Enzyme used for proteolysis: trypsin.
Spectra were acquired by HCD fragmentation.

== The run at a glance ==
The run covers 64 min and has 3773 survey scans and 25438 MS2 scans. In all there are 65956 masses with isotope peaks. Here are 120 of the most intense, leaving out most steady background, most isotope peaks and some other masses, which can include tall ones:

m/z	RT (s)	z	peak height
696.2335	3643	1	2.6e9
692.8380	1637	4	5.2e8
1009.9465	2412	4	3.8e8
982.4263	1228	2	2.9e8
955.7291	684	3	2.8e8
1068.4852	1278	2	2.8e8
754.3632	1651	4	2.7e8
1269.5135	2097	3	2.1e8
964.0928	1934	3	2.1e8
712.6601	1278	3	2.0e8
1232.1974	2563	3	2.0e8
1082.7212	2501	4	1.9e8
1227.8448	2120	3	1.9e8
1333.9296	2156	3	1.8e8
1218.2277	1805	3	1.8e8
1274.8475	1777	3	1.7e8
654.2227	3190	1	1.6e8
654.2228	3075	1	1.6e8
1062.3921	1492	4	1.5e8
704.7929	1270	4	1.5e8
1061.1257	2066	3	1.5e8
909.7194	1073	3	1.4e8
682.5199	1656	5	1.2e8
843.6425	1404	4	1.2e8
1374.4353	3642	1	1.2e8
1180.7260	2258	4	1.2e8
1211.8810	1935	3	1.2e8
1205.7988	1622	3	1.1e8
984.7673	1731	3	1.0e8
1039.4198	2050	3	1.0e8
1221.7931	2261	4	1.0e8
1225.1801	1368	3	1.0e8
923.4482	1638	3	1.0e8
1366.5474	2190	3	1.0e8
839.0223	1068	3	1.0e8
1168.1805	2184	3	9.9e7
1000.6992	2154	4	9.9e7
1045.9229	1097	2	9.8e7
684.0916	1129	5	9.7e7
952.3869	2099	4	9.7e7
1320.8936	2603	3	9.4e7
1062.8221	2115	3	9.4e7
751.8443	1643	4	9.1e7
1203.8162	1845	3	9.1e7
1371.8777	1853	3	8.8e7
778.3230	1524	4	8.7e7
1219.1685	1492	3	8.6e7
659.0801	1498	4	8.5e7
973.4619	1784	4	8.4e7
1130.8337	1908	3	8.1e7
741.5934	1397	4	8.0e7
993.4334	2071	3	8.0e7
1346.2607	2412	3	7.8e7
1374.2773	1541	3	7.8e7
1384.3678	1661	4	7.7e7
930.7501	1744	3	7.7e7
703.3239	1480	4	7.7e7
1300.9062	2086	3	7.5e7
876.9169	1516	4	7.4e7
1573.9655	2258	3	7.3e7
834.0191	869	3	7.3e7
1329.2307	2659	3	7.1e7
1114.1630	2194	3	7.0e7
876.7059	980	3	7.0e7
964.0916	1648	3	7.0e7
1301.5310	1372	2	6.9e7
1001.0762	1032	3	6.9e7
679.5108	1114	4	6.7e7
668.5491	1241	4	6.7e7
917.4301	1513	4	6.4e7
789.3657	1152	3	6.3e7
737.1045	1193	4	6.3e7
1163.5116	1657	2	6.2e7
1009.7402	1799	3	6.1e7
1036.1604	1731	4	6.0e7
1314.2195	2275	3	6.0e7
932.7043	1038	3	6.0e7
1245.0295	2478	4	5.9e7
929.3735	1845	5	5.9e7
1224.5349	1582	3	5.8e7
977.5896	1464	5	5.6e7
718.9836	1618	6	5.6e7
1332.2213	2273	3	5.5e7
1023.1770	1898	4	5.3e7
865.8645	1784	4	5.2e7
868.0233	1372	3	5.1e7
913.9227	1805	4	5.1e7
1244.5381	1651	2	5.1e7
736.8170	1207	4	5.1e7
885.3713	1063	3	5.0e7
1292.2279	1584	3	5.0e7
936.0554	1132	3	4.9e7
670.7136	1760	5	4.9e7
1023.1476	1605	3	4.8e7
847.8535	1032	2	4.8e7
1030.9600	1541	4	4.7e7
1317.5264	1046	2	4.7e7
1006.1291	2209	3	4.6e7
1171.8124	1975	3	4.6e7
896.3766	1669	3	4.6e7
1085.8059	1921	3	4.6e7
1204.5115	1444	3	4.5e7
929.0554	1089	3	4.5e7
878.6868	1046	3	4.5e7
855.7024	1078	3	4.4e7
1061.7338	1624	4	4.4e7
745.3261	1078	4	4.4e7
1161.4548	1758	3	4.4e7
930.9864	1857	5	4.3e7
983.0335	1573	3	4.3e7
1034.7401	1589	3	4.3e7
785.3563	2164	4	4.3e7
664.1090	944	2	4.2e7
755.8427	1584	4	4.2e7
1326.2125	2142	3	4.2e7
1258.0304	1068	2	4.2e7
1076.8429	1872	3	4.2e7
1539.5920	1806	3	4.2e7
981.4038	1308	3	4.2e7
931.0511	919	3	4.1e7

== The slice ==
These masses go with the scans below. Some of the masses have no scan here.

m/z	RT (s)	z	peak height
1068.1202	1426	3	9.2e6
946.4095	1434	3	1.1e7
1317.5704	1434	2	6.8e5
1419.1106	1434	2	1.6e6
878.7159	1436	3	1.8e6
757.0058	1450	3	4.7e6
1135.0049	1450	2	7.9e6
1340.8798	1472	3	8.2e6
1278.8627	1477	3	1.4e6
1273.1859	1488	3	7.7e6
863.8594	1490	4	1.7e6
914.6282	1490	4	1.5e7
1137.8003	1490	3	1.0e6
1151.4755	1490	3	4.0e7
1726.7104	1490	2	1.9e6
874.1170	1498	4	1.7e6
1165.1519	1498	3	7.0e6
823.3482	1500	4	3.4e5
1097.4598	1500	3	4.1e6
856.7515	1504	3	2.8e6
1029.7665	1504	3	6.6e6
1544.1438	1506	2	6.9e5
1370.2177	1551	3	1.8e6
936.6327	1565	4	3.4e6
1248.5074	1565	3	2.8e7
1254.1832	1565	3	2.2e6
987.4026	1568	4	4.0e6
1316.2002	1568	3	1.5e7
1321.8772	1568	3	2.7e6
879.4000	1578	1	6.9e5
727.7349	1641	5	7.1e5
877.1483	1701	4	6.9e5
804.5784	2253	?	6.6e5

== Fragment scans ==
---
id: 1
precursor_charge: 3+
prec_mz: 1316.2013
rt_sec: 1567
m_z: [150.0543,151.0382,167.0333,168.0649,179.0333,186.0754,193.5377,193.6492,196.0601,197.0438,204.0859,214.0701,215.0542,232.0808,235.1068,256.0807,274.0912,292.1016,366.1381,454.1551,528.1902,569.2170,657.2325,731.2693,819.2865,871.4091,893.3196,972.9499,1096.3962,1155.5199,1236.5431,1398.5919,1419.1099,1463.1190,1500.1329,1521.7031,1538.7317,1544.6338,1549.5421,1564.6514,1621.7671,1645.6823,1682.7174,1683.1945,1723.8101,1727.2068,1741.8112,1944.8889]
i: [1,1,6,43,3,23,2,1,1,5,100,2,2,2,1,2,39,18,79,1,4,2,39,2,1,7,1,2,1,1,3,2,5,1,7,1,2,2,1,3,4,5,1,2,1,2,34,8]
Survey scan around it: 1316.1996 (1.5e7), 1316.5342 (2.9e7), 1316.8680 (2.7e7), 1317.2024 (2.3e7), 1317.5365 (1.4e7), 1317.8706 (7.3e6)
Likeliest peptide: no reliable match

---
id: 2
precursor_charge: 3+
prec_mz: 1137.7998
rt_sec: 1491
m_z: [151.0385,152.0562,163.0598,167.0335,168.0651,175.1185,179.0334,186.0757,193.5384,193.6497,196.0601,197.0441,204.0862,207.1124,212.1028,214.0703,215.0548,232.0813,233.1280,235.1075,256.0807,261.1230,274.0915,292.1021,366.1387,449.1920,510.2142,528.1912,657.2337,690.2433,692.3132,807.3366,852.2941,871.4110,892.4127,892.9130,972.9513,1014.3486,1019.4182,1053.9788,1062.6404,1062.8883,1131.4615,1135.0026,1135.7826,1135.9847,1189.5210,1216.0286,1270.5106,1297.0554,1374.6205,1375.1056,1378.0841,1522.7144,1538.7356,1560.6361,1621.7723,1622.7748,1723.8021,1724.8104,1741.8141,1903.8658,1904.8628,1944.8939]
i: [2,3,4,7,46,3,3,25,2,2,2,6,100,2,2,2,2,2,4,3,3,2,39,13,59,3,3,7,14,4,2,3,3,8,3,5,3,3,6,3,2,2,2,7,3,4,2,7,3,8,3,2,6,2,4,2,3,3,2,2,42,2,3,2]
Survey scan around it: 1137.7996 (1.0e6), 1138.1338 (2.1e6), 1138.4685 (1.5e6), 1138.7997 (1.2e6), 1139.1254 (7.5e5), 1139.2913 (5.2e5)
Likeliest peptide: none found

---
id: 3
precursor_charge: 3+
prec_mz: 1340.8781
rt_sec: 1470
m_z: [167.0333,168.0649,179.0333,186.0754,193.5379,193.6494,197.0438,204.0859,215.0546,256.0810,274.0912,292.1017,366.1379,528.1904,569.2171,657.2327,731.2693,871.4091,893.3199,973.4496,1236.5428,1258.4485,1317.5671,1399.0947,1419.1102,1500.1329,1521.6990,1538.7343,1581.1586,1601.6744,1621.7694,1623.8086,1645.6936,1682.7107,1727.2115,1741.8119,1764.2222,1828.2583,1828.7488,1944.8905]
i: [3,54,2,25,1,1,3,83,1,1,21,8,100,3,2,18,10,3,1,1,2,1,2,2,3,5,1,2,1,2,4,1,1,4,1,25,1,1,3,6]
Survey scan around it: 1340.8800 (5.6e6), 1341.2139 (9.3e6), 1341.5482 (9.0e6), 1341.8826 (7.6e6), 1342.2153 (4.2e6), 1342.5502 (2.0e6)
Likeliest peptide: not identified

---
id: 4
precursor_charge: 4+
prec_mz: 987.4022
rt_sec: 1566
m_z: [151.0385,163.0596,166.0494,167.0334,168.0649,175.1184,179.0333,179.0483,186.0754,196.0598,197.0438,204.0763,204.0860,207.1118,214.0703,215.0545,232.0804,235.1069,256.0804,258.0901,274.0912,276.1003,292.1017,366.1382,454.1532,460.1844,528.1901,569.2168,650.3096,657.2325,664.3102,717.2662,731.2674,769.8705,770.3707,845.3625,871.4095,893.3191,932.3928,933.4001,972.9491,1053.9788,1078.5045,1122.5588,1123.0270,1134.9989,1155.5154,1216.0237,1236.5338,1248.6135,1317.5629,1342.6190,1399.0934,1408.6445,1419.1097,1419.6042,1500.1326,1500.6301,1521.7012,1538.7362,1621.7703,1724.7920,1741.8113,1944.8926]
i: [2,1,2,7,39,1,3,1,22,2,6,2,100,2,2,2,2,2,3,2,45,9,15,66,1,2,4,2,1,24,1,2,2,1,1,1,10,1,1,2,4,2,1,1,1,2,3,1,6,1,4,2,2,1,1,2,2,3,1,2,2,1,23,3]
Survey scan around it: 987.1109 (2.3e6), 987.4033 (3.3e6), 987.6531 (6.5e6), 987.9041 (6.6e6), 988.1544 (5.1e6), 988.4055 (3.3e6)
Likeliest peptide: AYVC(cam)GIQNSVSAN(HexNAc5Hex5NeuAc2)R (prob. 0.90)
Ion assignments:
- 168.0649: HexNAc-2H2O oxonium
- 175.1184: y1
- 186.0754: HexNAc-H2O oxonium
- 204.0860: HexNAc oxonium
- 207.1118: a2
- 235.1069: b2
- 274.0912: NeuAc-H2O oxonium
- 292.1017: NeuAc oxonium
- 366.1382: HexHexNAc oxonium
- 528.1901: Hex2HexNAc oxonium
- 657.2325: HexHexNAcNeuAc oxonium
- 664.3102: b6
- 769.8705: Y0^2
- 770.3707: Y0^2 isotope
- 871.4095: Y1^2
- 972.9491: Y2^2
- 1053.9788: Y3^2
- 1134.9989: Y4^2
- 1216.0237: Y5^2
- 1538.7362: Y0
- 1741.8113: Y1
- 1944.8926: Y2

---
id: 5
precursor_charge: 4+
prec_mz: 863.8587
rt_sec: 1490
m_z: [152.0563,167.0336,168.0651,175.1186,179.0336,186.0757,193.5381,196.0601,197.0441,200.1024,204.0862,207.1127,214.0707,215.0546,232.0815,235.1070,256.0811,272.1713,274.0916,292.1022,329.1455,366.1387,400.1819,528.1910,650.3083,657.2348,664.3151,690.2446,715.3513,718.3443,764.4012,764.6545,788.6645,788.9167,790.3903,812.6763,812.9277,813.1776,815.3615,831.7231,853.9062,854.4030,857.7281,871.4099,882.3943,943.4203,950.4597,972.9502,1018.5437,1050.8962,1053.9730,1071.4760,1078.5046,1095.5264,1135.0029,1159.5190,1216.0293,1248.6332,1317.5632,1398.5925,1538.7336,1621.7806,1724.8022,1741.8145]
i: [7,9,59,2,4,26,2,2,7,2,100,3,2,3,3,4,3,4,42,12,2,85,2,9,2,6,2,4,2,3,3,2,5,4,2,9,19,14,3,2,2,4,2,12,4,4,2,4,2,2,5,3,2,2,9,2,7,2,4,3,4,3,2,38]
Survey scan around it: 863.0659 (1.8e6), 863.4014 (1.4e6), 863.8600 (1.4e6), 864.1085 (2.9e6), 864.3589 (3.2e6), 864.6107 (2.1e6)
Likeliest peptide: AYVC(cam)GIQNSVSAN(HexNAc4Hex5NeuAc1)R (prob. 0.90)
Ion assignments:
- 168.0651: HexNAc-2H2O oxonium
- 175.1186: y1
- 186.0757: HexNAc-H2O oxonium
- 204.0862: HexNAc oxonium
- 207.1127: a2
- 235.1070: b2
- 274.0916: NeuAc-H2O oxonium
- 292.1022: NeuAc oxonium
- 366.1387: HexHexNAc oxonium
- 528.1910: Hex2HexNAc oxonium
- 657.2348: HexHexNAcNeuAc oxonium
- 664.3151: b6
- 871.4099: Y1^2
- 972.9502: Y2^2
- 1053.9730: Y3^2
- 1135.0029: Y4^2
- 1216.0293: Y5^2
- 1538.7336: Y0
- 1741.8145: Y1

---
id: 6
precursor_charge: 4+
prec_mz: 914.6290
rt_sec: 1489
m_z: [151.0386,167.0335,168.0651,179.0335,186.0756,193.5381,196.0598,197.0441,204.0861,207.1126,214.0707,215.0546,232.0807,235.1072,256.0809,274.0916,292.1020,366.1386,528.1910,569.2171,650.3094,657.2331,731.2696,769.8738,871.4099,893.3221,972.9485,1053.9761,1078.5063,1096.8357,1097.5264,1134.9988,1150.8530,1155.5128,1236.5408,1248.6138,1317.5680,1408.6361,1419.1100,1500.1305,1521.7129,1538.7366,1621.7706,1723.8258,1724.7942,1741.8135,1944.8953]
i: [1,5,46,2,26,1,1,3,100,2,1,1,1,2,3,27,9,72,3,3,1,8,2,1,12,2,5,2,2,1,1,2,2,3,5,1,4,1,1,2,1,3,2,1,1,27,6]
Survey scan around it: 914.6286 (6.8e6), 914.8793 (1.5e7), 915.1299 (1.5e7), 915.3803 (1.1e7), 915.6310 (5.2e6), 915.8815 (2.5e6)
Likeliest peptide: not identified

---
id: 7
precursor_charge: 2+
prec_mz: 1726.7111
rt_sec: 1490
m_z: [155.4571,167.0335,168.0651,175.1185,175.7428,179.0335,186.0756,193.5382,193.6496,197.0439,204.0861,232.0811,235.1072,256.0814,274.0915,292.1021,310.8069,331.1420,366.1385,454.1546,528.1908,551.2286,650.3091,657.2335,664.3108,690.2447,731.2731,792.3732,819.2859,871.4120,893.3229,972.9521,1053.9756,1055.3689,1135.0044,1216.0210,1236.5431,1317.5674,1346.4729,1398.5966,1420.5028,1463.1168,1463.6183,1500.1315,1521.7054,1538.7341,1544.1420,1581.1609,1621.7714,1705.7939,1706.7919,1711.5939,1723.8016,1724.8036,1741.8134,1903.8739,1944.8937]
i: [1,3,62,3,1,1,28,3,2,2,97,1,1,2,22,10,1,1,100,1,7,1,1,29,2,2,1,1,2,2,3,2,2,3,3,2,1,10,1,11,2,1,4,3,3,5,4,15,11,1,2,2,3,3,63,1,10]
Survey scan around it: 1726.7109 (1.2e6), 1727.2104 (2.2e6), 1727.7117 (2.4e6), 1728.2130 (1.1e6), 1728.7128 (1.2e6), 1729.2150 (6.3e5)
Likeliest peptide: AYVC(cam)GIQNSVSAN(HexNAc4Hex5NeuAc1)R (prob. 0.90)
Ion assignments:
- 168.0651: HexNAc-2H2O oxonium
- 175.1185: y1
- 186.0756: HexNAc-H2O oxonium
- 204.0861: HexNAc oxonium
- 235.1072: b2
- 274.0915: NeuAc-H2O oxonium
- 292.1021: NeuAc oxonium
- 331.1420: internal-C(cam)GI
- 366.1385: HexHexNAc oxonium
- 528.1908: Hex2HexNAc oxonium
- 551.2286: b5
- 657.2335: HexHexNAcNeuAc oxonium
- 664.3108: b6
- 792.3732: b7
- 871.4120: Y1^2
- 972.9521: Y2^2
- 1053.9756: Y3^2
- 1135.0044: Y4^2
- 1216.0210: Y5^2
- 1538.7341: Y0
- 1741.8134: Y1
- 1944.8937: Y2

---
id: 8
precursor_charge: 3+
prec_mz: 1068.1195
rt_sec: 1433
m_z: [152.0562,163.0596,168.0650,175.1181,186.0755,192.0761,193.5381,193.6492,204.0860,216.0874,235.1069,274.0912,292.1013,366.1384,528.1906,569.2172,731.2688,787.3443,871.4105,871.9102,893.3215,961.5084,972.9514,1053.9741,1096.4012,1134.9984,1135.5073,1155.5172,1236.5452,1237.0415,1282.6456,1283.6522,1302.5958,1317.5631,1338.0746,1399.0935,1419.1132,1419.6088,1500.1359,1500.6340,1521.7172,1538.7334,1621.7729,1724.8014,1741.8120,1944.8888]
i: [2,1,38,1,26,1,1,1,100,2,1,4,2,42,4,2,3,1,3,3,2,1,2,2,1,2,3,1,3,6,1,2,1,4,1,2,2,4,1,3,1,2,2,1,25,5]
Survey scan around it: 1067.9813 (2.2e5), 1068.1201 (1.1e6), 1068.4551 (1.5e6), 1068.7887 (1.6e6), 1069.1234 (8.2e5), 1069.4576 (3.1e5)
Likeliest peptide: unassigned

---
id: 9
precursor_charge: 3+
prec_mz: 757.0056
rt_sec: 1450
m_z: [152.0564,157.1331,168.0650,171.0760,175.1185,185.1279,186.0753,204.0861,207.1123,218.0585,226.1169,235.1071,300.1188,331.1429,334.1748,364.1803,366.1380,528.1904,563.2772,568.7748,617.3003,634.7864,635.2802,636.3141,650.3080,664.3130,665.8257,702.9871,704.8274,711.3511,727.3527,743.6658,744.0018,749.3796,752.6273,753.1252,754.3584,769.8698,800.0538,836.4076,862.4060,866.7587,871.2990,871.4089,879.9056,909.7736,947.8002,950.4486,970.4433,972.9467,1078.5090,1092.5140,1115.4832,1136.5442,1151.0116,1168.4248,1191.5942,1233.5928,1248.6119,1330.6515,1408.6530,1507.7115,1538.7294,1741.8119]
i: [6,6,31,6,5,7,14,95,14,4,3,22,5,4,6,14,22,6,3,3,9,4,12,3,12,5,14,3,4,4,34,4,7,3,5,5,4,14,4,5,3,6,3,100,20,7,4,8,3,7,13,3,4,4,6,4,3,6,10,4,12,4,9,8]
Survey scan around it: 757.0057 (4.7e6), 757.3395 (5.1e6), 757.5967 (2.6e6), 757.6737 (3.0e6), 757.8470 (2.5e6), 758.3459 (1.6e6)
Likeliest peptide: AYVC(cam)GIQNSVSAN(HexNAc2Hex2)R (prob. 0.90)
Ion assignments:
- 168.0650: HexNAc-2H2O oxonium
- 175.1185: y1
- 186.0753: HexNAc-H2O oxonium
- 204.0861: HexNAc oxonium
- 207.1123: a2
- 218.0585: internal-C(cam)G
- 235.1071: b2
- 331.1429: internal-C(cam)GI
- 334.1748: b3
- 366.1380: HexHexNAc oxonium
- 528.1904: Hex2HexNAc oxonium
- 636.3141: a6
- 664.3130: b6
- 702.9871: Y3^3
- 769.8698: Y0^2
- 871.4089: Y1^2
- 972.9467: Y2^2
- 1092.5140: b10
- 1538.7294: Y0
- 1741.8119: Y1

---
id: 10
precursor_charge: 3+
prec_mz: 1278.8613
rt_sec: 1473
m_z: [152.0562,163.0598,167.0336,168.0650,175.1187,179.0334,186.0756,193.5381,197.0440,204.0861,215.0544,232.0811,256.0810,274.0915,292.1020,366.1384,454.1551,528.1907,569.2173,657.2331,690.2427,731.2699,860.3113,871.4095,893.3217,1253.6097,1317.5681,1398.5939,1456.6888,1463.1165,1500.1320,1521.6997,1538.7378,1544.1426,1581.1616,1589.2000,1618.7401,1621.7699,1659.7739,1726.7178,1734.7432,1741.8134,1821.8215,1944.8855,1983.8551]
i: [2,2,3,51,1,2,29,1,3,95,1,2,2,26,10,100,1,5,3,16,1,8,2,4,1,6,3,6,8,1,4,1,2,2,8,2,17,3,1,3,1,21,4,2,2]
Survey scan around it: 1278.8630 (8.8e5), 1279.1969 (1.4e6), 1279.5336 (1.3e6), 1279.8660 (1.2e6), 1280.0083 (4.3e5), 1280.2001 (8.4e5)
Likeliest peptide: unidentified

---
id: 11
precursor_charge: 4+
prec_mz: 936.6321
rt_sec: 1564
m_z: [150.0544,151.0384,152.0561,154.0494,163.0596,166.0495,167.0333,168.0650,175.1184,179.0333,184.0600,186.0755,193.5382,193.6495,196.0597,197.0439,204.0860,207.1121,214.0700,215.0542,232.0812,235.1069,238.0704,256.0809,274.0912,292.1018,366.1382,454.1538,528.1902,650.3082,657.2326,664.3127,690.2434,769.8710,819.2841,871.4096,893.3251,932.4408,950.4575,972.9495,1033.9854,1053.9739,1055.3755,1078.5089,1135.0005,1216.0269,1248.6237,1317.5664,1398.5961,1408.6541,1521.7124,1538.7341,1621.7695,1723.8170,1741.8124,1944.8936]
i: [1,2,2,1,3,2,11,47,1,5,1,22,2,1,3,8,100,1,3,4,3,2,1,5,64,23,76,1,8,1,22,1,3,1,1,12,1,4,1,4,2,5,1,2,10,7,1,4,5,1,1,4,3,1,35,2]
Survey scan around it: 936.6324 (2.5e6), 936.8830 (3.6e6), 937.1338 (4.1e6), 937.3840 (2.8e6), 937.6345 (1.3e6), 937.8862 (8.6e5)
Likeliest peptide: AYVC(cam)GIQNSVSAN(HexNAc4Hex5NeuAc2)R (prob. 0.90)
Ion assignments:
- 168.0650: HexNAc-2H2O oxonium
- 175.1184: y1
- 186.0755: HexNAc-H2O oxonium
- 204.0860: HexNAc oxonium
- 207.1121: a2
- 235.1069: b2
- 274.0912: NeuAc-H2O oxonium
- 292.1018: NeuAc oxonium
- 366.1382: HexHexNAc oxonium
- 528.1902: Hex2HexNAc oxonium
- 657.2326: HexHexNAcNeuAc oxonium
- 664.3127: b6
- 769.8710: Y0^2
- 871.4096: Y1^2
- 972.9495: Y2^2
- 1053.9739: Y3^2
- 1135.0005: Y4^2
- 1216.0269: Y5^2
- 1538.7341: Y0
- 1741.8124: Y1
- 1944.8936: Y2

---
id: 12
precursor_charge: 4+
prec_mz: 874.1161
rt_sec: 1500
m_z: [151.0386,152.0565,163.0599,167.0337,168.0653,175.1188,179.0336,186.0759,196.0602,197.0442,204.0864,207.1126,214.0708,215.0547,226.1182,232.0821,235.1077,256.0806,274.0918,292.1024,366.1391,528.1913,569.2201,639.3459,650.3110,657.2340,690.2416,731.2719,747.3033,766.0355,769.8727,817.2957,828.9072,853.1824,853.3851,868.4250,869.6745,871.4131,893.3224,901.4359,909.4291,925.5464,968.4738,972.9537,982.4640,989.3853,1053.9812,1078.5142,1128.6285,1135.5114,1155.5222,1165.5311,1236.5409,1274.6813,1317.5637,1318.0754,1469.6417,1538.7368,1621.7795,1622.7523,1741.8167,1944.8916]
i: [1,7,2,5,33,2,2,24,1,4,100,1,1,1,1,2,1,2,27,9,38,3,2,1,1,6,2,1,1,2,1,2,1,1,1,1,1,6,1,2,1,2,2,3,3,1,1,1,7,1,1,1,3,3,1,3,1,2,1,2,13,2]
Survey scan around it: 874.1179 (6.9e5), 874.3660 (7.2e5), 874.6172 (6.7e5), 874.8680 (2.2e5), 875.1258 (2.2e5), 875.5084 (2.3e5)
Likeliest peptide: unidentified

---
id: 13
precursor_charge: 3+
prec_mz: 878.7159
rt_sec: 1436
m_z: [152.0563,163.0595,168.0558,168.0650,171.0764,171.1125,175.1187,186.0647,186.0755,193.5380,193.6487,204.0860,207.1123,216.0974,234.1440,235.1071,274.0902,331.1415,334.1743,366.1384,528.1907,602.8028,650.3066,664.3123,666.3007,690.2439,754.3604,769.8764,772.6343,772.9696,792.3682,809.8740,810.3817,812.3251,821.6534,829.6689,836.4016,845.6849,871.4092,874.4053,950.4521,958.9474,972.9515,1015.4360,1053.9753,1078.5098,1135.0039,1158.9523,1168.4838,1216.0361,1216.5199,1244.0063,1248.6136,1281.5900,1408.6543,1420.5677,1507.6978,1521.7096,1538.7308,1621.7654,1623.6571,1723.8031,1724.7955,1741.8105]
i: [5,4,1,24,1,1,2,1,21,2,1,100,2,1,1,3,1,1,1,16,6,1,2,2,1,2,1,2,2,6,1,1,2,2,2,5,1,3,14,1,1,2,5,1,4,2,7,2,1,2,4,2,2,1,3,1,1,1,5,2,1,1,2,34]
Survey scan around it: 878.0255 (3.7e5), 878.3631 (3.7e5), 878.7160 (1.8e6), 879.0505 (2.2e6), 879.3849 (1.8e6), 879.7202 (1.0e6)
Likeliest peptide: AYVC(cam)GIQNSVSAN(HexNAc3Hex3)R (prob. 0.90)
Ion assignments:
- 168.0650: HexNAc-2H2O oxonium
- 171.1125: internal-GI
- 175.1187: y1
- 186.0755: HexNAc-H2O oxonium
- 204.0860: HexNAc oxonium
- 207.1123: a2
- 235.1071: b2
- 331.1415: internal-C(cam)GI
- 334.1743: b3
- 366.1384: HexHexNAc oxonium
- 528.1907: Hex2HexNAc oxonium
- 664.3123: b6
- 769.8764: Y0^2
- 792.3682: b7
- 871.4092: Y1^2
- 972.9515: Y2^2
- 1053.9753: Y3^2
- 1135.0039: Y4^2
- 1216.0361: Y5^2
- 1538.7308: Y0
- 1741.8105: Y1

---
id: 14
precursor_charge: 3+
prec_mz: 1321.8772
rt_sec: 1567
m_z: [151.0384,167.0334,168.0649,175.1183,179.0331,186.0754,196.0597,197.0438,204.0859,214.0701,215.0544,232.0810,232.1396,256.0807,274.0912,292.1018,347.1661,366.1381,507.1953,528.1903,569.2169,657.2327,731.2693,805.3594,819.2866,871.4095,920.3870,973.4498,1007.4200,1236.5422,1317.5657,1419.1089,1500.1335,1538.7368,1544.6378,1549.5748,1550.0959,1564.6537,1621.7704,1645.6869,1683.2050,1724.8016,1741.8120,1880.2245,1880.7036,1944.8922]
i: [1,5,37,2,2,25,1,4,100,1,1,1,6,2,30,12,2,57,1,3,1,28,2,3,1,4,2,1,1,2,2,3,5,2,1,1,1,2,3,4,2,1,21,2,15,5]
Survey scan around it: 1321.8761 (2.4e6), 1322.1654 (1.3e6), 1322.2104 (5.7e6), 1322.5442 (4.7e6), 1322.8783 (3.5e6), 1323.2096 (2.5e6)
Likeliest peptide: unassigned

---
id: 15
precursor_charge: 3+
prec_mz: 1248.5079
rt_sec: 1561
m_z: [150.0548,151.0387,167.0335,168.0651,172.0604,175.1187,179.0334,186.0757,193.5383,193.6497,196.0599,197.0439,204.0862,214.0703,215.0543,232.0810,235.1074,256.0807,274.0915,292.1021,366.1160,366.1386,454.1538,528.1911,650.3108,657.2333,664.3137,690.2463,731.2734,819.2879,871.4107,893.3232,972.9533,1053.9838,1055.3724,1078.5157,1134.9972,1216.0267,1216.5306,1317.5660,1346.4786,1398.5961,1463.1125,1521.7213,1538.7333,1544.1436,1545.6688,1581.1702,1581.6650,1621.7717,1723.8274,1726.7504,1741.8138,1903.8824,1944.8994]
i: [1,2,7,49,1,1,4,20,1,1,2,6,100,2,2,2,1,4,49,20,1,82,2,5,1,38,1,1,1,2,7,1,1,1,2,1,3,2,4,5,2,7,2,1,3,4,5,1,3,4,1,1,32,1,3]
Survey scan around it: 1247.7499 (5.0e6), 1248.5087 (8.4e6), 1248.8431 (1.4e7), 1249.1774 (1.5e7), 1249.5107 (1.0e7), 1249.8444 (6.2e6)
Likeliest peptide: AYVC(cam)GIQNSVSAN(HexNAc4Hex5NeuAc2)R (prob. 0.90)
Ion assignments:
- 168.0651: HexNAc-2H2O oxonium
- 175.1187: y1
- 186.0757: HexNAc-H2O oxonium
- 204.0862: HexNAc oxonium
- 235.1074: b2
- 274.0915: NeuAc-H2O oxonium
- 292.1021: NeuAc oxonium
- 366.1386: HexHexNAc oxonium
- 528.1911: Hex2HexNAc oxonium
- 657.2333: HexHexNAcNeuAc oxonium
- 664.3137: b6
- 871.4107: Y1^2
- 972.9533: Y2^2
- 1053.9838: Y3^2
- 1134.9972: Y4^2
- 1216.0267: Y5^2
- 1216.5306: Y5^2 isotope
- 1538.7333: Y0
- 1741.8138: Y1
- 1944.8994: Y2

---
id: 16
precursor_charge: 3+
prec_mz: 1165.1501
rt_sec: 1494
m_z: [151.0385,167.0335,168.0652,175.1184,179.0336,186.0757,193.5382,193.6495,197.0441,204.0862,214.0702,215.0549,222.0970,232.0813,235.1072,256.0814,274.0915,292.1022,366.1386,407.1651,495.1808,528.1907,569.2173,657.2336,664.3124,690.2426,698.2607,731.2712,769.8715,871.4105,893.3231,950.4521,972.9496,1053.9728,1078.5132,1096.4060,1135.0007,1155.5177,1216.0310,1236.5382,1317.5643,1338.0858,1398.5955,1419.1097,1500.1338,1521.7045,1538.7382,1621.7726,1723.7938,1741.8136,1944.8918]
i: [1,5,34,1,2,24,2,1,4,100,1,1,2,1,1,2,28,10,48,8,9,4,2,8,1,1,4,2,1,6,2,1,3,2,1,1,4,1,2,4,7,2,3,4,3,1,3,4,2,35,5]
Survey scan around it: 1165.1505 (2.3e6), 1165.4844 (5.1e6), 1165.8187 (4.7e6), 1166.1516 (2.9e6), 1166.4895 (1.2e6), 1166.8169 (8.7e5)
Likeliest peptide: AYVC(cam)GIQNSVSAN(HexNAc5Hex4NeuAc1)R (prob. 0.90)
Ion assignments:
- 168.0652: HexNAc-2H2O oxonium
- 175.1184: y1
- 186.0757: HexNAc-H2O oxonium
- 204.0862: HexNAc oxonium
- 235.1072: b2
- 274.0915: NeuAc-H2O oxonium
- 292.1022: NeuAc oxonium
- 366.1386: HexHexNAc oxonium
- 528.1907: Hex2HexNAc oxonium
- 657.2336: HexHexNAcNeuAc oxonium
- 664.3124: b6
- 769.8715: Y0^2
- 871.4105: Y1^2
- 972.9496: Y2^2
- 1053.9728: Y3^2
- 1135.0007: Y4^2
- 1216.0310: Y5^2
- 1538.7382: Y0
- 1741.8136: Y1
- 1944.8918: Y2

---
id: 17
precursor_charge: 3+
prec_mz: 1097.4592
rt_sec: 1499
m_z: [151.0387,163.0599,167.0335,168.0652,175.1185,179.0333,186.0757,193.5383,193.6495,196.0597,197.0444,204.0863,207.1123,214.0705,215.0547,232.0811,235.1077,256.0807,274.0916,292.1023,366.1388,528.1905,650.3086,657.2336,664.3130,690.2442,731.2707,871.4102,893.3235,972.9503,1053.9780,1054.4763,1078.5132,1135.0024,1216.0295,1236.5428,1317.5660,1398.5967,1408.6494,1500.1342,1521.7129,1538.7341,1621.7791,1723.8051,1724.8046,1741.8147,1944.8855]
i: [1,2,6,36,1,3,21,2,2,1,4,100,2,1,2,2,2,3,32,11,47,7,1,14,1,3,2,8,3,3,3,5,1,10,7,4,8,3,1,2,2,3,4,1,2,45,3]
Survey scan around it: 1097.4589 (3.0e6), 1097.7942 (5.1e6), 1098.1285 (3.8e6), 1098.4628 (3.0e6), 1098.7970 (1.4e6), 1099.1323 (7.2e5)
Likeliest peptide: AYVC(cam)GIQNSVSAN(HexNAc4Hex4NeuAc1)R (prob. 0.90)
Ion assignments:
- 168.0652: HexNAc-2H2O oxonium
- 175.1185: y1
- 186.0757: HexNAc-H2O oxonium
- 204.0863: HexNAc oxonium
- 207.1123: a2
- 235.1077: b2
- 274.0916: NeuAc-H2O oxonium
- 292.1023: NeuAc oxonium
- 366.1388: HexHexNAc oxonium
- 528.1905: Hex2HexNAc oxonium
- 657.2336: HexHexNAcNeuAc oxonium
- 664.3130: b6
- 871.4102: Y1^2
- 972.9503: Y2^2
- 1053.9780: Y3^2
- 1054.4763: Y3^2 isotope
- 1135.0024: Y4^2
- 1216.0295: Y5^2
- 1538.7341: Y0
- 1741.8147: Y1
- 1944.8855: Y2

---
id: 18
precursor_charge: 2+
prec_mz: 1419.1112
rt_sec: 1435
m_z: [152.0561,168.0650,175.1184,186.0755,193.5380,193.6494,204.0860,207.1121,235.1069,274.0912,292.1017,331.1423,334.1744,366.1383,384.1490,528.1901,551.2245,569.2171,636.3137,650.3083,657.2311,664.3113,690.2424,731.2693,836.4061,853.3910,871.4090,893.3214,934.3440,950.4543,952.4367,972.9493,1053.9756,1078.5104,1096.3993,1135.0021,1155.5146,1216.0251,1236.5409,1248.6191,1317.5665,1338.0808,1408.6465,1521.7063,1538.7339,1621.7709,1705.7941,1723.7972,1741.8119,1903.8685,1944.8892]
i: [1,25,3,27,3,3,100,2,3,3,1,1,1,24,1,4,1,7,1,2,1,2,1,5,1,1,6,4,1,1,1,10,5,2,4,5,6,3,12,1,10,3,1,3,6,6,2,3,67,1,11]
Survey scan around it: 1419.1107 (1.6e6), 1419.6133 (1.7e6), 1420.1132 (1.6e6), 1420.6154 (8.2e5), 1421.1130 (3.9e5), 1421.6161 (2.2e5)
Likeliest peptide: AYVC(cam)GIQNSVSANR with an N-glycan of about 1298 Da, composition not settled (prob. 0.90)
Ion assignments:
- 168.0650: HexNAc-2H2O oxonium
- 175.1184: y1
- 186.0755: HexNAc-H2O oxonium
- 204.0860: HexNAc oxonium
- 207.1121: a2
- 235.1069: b2
- 331.1423: internal-C(cam)GI
- 334.1744: b3
- 366.1383: HexHexNAc oxonium
- 528.1901: Hex2HexNAc oxonium
- 551.2245: b5
- 636.3137: a6
- 664.3113: b6
- 871.4090: Y1^2
- 972.9493: Y2^2
- 1053.9756: Y3^2
- 1135.0021: Y4^2
- 1216.0251: Y5^2
- 1538.7339: Y0
- 1741.8119: Y1
- 1944.8892: Y2

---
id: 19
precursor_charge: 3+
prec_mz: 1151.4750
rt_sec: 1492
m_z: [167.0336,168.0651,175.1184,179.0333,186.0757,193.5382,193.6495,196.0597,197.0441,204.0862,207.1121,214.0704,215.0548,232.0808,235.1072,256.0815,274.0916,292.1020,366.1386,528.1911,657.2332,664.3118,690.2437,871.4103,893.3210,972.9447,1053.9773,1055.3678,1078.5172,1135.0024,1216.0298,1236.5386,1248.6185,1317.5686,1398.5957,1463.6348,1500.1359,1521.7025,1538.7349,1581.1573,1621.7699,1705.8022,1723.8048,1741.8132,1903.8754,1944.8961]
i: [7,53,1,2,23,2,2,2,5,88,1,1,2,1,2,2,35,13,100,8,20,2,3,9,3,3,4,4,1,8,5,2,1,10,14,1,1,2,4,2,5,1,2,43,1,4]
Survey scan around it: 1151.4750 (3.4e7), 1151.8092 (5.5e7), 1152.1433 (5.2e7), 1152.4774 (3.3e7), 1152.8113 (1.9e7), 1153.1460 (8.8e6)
Likeliest peptide: AYVC(cam)GIQNSVSAN(HexNAc4Hex5NeuAc1)R (prob. 0.90)
Ion assignments:
- 168.0651: HexNAc-2H2O oxonium
- 175.1184: y1
- 186.0757: HexNAc-H2O oxonium
- 204.0862: HexNAc oxonium
- 207.1121: a2
- 235.1072: b2
- 274.0916: NeuAc-H2O oxonium
- 292.1020: NeuAc oxonium
- 366.1386: HexHexNAc oxonium
- 528.1911: Hex2HexNAc oxonium
- 657.2332: HexHexNAcNeuAc oxonium
- 664.3118: b6
- 871.4103: Y1^2
- 972.9447: Y2^2
- 1053.9773: Y3^2
- 1135.0024: Y4^2
- 1216.0298: Y5^2
- 1538.7349: Y0
- 1741.8132: Y1
- 1944.8961: Y2

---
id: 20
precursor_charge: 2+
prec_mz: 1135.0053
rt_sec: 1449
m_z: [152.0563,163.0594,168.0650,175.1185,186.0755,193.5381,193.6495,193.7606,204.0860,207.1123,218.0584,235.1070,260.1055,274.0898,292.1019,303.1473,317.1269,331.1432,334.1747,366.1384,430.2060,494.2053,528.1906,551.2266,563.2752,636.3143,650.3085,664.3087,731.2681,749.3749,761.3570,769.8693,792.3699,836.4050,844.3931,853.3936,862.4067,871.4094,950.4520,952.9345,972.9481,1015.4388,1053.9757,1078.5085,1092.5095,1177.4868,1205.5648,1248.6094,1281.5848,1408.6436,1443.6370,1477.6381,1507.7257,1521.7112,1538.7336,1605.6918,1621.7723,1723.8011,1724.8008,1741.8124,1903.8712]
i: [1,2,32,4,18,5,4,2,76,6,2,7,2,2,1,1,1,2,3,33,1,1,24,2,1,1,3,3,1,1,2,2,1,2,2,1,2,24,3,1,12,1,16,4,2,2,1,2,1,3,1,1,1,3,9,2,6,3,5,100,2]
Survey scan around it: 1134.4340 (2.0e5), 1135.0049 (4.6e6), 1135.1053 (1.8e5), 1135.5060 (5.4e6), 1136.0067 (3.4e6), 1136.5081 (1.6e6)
Likeliest peptide: AYVC(cam)GIQNSVSANR, glycosylated (about 730 Da of glycan, composition uncertain) (prob. 0.90)
Ion assignments:
- 168.0650: HexNAc-2H2O oxonium
- 175.1185: y1
- 186.0755: HexNAc-H2O oxonium
- 204.0860: HexNAc oxonium
- 207.1123: a2
- 218.0584: internal-C(cam)G
- 235.1070: b2
- 260.1055: internal-VC(cam)
- 317.1269: internal-VC(cam)G
- 331.1432: internal-C(cam)GI
- 334.1747: b3
- 366.1384: HexHexNAc oxonium
- 430.2060: y4-17
- 494.2053: b4
- 528.1906: Hex2HexNAc oxonium
- 551.2266: b5
- 636.3143: a6
- 664.3087: b6
- 769.8693: Y0^2
- 792.3699: b7
- 871.4094: Y1^2
- 972.9481: Y2^2
- 1053.9757: Y3^2
- 1092.5095: b10
- 1205.5648: y11
- 1538.7336: Y0
- 1741.8124: Y1

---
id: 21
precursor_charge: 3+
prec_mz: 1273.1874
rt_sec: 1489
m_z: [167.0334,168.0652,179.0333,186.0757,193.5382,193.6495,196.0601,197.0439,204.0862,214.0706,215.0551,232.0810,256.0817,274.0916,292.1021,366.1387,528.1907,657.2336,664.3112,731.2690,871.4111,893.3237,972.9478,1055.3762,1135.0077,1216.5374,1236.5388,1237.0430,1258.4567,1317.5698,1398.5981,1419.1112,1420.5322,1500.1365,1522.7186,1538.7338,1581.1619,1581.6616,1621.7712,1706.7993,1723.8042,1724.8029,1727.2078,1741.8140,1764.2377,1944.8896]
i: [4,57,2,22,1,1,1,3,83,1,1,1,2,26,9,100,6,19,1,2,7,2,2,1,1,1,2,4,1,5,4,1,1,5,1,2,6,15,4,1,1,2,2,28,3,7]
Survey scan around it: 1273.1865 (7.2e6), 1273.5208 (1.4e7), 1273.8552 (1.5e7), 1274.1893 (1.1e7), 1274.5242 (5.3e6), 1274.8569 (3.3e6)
Likeliest peptide: not identified

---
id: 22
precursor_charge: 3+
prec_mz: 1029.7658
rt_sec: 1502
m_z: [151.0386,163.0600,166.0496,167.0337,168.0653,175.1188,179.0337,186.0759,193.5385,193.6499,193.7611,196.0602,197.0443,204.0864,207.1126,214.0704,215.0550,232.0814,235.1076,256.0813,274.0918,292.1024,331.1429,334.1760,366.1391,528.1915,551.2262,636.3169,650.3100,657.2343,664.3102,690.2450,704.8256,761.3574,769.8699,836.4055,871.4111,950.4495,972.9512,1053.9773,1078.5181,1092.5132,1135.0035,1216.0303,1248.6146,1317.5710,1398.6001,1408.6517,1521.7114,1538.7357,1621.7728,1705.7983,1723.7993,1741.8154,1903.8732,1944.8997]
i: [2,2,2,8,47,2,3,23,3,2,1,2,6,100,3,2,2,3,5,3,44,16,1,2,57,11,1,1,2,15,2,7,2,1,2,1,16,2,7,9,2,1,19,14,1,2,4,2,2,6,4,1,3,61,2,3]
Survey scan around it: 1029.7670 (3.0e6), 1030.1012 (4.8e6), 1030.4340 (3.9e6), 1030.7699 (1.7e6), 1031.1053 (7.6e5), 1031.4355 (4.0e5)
Likeliest peptide: AYVC(cam)GIQNSVSAN(HexNAc3Hex4NeuAc1)R (prob. 0.90)
Ion assignments:
- 168.0653: HexNAc-2H2O oxonium
- 175.1188: y1
- 186.0759: HexNAc-H2O oxonium
- 204.0864: HexNAc oxonium
- 207.1126: a2
- 235.1076: b2
- 274.0918: NeuAc-H2O oxonium
- 292.1024: NeuAc oxonium
- 331.1429: internal-C(cam)GI
- 334.1760: b3
- 366.1391: HexHexNAc oxonium
- 528.1915: Hex2HexNAc oxonium
- 551.2262: b5
- 636.3169: a6
- 657.2343: HexHexNAcNeuAc oxonium
- 664.3102: b6
- 769.8699: Y0^2
- 871.4111: Y1^2
- 972.9512: Y2^2
- 1053.9773: Y3^2
- 1092.5132: b10
- 1135.0035: Y4^2
- 1216.0303: Y5^2
- 1538.7357: Y0
- 1741.8154: Y1
- 1944.8997: Y2

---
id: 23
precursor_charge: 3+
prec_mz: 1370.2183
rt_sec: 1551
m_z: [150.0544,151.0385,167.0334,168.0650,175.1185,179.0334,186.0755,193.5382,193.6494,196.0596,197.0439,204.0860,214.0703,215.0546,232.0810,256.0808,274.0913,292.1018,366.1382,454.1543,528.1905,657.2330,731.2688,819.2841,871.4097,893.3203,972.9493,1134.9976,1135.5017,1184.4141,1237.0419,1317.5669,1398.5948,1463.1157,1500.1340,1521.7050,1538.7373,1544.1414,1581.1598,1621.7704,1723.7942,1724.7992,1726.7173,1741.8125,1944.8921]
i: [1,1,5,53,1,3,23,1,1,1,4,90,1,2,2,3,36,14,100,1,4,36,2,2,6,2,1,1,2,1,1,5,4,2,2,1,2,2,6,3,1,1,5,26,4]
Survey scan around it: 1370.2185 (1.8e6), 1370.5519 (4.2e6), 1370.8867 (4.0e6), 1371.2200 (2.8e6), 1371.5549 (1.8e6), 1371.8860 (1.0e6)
Likeliest peptide: unidentified

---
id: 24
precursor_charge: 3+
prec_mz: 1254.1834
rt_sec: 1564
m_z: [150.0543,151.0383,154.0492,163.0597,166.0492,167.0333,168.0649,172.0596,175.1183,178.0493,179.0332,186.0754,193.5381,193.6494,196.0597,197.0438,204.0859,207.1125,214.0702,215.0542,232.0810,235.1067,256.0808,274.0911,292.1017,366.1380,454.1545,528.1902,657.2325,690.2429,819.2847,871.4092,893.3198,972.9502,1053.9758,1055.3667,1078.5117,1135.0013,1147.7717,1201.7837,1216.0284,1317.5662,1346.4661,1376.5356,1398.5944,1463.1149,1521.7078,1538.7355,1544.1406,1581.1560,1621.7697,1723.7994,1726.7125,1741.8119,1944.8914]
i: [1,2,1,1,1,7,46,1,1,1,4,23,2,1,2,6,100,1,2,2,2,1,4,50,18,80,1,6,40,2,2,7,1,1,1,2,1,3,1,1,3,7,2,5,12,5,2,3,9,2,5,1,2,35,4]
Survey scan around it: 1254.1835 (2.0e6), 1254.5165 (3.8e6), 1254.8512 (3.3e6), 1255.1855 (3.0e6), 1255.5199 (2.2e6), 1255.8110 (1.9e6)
Likeliest peptide: none found

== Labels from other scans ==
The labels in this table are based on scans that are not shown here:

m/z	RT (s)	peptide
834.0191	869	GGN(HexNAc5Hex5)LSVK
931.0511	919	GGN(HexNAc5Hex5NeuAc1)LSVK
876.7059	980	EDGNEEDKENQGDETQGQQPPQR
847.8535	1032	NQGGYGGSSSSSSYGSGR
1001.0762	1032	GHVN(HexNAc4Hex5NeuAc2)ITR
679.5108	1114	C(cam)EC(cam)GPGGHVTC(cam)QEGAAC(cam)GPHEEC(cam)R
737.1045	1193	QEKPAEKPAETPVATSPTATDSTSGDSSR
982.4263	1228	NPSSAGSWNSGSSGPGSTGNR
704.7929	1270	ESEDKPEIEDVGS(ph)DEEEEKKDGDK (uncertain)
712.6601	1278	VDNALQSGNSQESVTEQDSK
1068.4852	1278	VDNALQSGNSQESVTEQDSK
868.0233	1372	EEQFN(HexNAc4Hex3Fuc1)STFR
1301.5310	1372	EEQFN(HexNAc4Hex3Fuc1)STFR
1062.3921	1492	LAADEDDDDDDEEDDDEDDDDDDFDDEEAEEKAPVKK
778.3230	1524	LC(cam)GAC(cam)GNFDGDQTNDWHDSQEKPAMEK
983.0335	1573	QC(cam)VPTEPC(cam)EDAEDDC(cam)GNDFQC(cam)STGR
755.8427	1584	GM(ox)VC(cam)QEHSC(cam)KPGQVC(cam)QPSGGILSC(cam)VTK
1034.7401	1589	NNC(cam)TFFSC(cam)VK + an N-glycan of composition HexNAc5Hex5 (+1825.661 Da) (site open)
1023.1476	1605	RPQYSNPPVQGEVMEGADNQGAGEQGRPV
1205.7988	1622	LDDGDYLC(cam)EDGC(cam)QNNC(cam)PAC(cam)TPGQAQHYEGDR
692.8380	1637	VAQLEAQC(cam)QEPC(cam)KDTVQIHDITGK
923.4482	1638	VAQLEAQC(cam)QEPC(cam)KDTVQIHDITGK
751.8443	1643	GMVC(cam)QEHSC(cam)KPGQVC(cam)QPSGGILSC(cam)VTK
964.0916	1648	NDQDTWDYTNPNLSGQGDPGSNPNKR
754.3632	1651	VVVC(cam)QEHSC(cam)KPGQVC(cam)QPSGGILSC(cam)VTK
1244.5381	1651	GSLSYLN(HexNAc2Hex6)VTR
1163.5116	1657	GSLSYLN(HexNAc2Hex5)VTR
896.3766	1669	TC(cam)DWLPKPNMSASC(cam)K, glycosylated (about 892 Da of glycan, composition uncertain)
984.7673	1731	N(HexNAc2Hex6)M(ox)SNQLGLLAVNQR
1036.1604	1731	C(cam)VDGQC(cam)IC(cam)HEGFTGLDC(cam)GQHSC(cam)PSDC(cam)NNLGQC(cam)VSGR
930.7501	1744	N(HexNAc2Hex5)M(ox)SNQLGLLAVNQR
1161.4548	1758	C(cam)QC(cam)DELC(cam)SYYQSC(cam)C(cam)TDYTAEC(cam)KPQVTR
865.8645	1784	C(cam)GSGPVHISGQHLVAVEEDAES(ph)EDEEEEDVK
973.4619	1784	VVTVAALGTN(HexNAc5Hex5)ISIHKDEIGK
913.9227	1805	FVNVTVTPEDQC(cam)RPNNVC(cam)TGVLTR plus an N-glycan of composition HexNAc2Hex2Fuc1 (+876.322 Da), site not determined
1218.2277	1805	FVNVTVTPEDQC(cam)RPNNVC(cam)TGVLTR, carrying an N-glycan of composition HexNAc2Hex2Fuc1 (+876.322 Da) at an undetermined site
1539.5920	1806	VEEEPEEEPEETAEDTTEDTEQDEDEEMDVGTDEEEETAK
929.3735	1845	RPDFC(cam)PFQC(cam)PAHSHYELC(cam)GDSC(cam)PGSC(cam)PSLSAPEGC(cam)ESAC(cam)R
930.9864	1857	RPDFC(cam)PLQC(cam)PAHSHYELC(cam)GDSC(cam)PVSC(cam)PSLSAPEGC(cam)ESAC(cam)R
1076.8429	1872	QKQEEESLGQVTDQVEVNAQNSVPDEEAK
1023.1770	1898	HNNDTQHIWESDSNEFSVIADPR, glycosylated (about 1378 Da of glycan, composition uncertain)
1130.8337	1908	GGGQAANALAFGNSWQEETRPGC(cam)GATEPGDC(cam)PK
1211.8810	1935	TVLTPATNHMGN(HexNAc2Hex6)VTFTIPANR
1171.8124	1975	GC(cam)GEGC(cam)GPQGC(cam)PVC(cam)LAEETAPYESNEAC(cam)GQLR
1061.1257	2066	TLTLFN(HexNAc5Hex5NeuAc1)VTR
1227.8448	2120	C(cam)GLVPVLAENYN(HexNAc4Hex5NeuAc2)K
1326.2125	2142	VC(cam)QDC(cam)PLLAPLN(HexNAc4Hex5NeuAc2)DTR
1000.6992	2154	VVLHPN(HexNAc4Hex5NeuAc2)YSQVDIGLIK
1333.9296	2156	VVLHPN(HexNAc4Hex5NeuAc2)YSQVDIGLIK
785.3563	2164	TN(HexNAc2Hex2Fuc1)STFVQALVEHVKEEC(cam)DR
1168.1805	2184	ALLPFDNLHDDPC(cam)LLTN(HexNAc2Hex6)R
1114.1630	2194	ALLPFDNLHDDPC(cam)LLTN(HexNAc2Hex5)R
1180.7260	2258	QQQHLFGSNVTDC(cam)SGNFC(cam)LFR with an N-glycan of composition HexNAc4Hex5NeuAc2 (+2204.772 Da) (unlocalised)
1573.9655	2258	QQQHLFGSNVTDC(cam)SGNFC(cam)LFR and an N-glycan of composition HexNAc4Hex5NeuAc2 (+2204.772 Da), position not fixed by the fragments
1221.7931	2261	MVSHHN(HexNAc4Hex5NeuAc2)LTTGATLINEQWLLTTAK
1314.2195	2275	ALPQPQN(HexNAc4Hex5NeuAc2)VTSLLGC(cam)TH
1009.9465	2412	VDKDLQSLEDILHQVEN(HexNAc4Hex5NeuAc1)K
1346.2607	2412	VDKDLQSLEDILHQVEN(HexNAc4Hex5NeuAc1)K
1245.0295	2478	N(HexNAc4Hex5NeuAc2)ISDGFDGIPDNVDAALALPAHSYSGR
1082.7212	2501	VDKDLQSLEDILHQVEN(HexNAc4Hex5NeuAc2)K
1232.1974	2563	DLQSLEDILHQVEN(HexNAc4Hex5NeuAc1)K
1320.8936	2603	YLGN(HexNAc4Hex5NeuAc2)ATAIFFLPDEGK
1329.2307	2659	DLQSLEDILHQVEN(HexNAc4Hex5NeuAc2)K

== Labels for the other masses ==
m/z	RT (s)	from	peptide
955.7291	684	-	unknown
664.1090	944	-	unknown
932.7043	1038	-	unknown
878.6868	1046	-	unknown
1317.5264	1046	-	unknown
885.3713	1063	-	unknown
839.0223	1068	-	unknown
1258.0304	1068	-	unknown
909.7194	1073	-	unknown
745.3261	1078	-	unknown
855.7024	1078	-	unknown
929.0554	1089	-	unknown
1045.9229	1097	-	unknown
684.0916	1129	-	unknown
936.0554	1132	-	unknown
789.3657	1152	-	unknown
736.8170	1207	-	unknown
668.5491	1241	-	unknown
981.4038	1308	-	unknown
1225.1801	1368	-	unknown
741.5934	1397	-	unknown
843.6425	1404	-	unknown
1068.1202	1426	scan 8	unknown
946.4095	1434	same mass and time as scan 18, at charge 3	AYVC(cam)GIQNSVSANR carrying about 1298 Da of N-glycan of unsettled composition
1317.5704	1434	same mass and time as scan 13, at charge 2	AYVC(cam)GIQNSVSAN(HexNAc3Hex3)R
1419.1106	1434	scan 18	AYVC(cam)GIQNSVSANR carrying about 1298 Da of N-glycan of unsettled composition
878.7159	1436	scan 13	AYVC(cam)GIQNSVSAN(HexNAc3Hex3)R
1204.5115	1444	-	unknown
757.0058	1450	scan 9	AYVC(cam)GIQNSVSAN(HexNAc2Hex2)R
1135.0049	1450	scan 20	AYVC(cam)GIQNSVSANR, glycosylated (about 730 Da of glycan, composition uncertain)
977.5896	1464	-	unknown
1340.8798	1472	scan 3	unknown
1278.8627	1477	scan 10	unknown
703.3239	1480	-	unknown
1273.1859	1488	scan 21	unknown
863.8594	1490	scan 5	AYVC(cam)GIQNSVSAN(HexNAc4Hex5NeuAc1)R
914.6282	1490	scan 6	unknown
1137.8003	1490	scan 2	unknown
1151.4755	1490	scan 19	AYVC(cam)GIQNSVSAN(HexNAc4Hex5NeuAc1)R
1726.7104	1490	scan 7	AYVC(cam)GIQNSVSAN(HexNAc4Hex5NeuAc1)R
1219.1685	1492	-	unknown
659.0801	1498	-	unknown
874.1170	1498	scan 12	unknown
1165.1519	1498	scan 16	AYVC(cam)GIQNSVSAN(HexNAc5Hex4NeuAc1)R
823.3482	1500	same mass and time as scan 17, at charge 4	AYVC(cam)GIQNSVSAN(HexNAc4Hex4NeuAc1)R
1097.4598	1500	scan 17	AYVC(cam)GIQNSVSAN(HexNAc4Hex4NeuAc1)R
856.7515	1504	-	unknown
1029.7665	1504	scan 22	AYVC(cam)GIQNSVSAN(HexNAc3Hex4NeuAc1)R
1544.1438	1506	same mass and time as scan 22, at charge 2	AYVC(cam)GIQNSVSAN(HexNAc3Hex4NeuAc1)R
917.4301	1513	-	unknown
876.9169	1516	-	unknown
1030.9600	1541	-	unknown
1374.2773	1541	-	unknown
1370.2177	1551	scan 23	unknown
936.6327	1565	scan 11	AYVC(cam)GIQNSVSAN(HexNAc4Hex5NeuAc2)R
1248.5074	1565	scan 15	AYVC(cam)GIQNSVSAN(HexNAc4Hex5NeuAc2)R
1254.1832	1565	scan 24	unknown
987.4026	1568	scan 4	AYVC(cam)GIQNSVSAN(HexNAc5Hex5NeuAc2)R
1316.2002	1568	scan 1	unknown
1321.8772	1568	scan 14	unknown
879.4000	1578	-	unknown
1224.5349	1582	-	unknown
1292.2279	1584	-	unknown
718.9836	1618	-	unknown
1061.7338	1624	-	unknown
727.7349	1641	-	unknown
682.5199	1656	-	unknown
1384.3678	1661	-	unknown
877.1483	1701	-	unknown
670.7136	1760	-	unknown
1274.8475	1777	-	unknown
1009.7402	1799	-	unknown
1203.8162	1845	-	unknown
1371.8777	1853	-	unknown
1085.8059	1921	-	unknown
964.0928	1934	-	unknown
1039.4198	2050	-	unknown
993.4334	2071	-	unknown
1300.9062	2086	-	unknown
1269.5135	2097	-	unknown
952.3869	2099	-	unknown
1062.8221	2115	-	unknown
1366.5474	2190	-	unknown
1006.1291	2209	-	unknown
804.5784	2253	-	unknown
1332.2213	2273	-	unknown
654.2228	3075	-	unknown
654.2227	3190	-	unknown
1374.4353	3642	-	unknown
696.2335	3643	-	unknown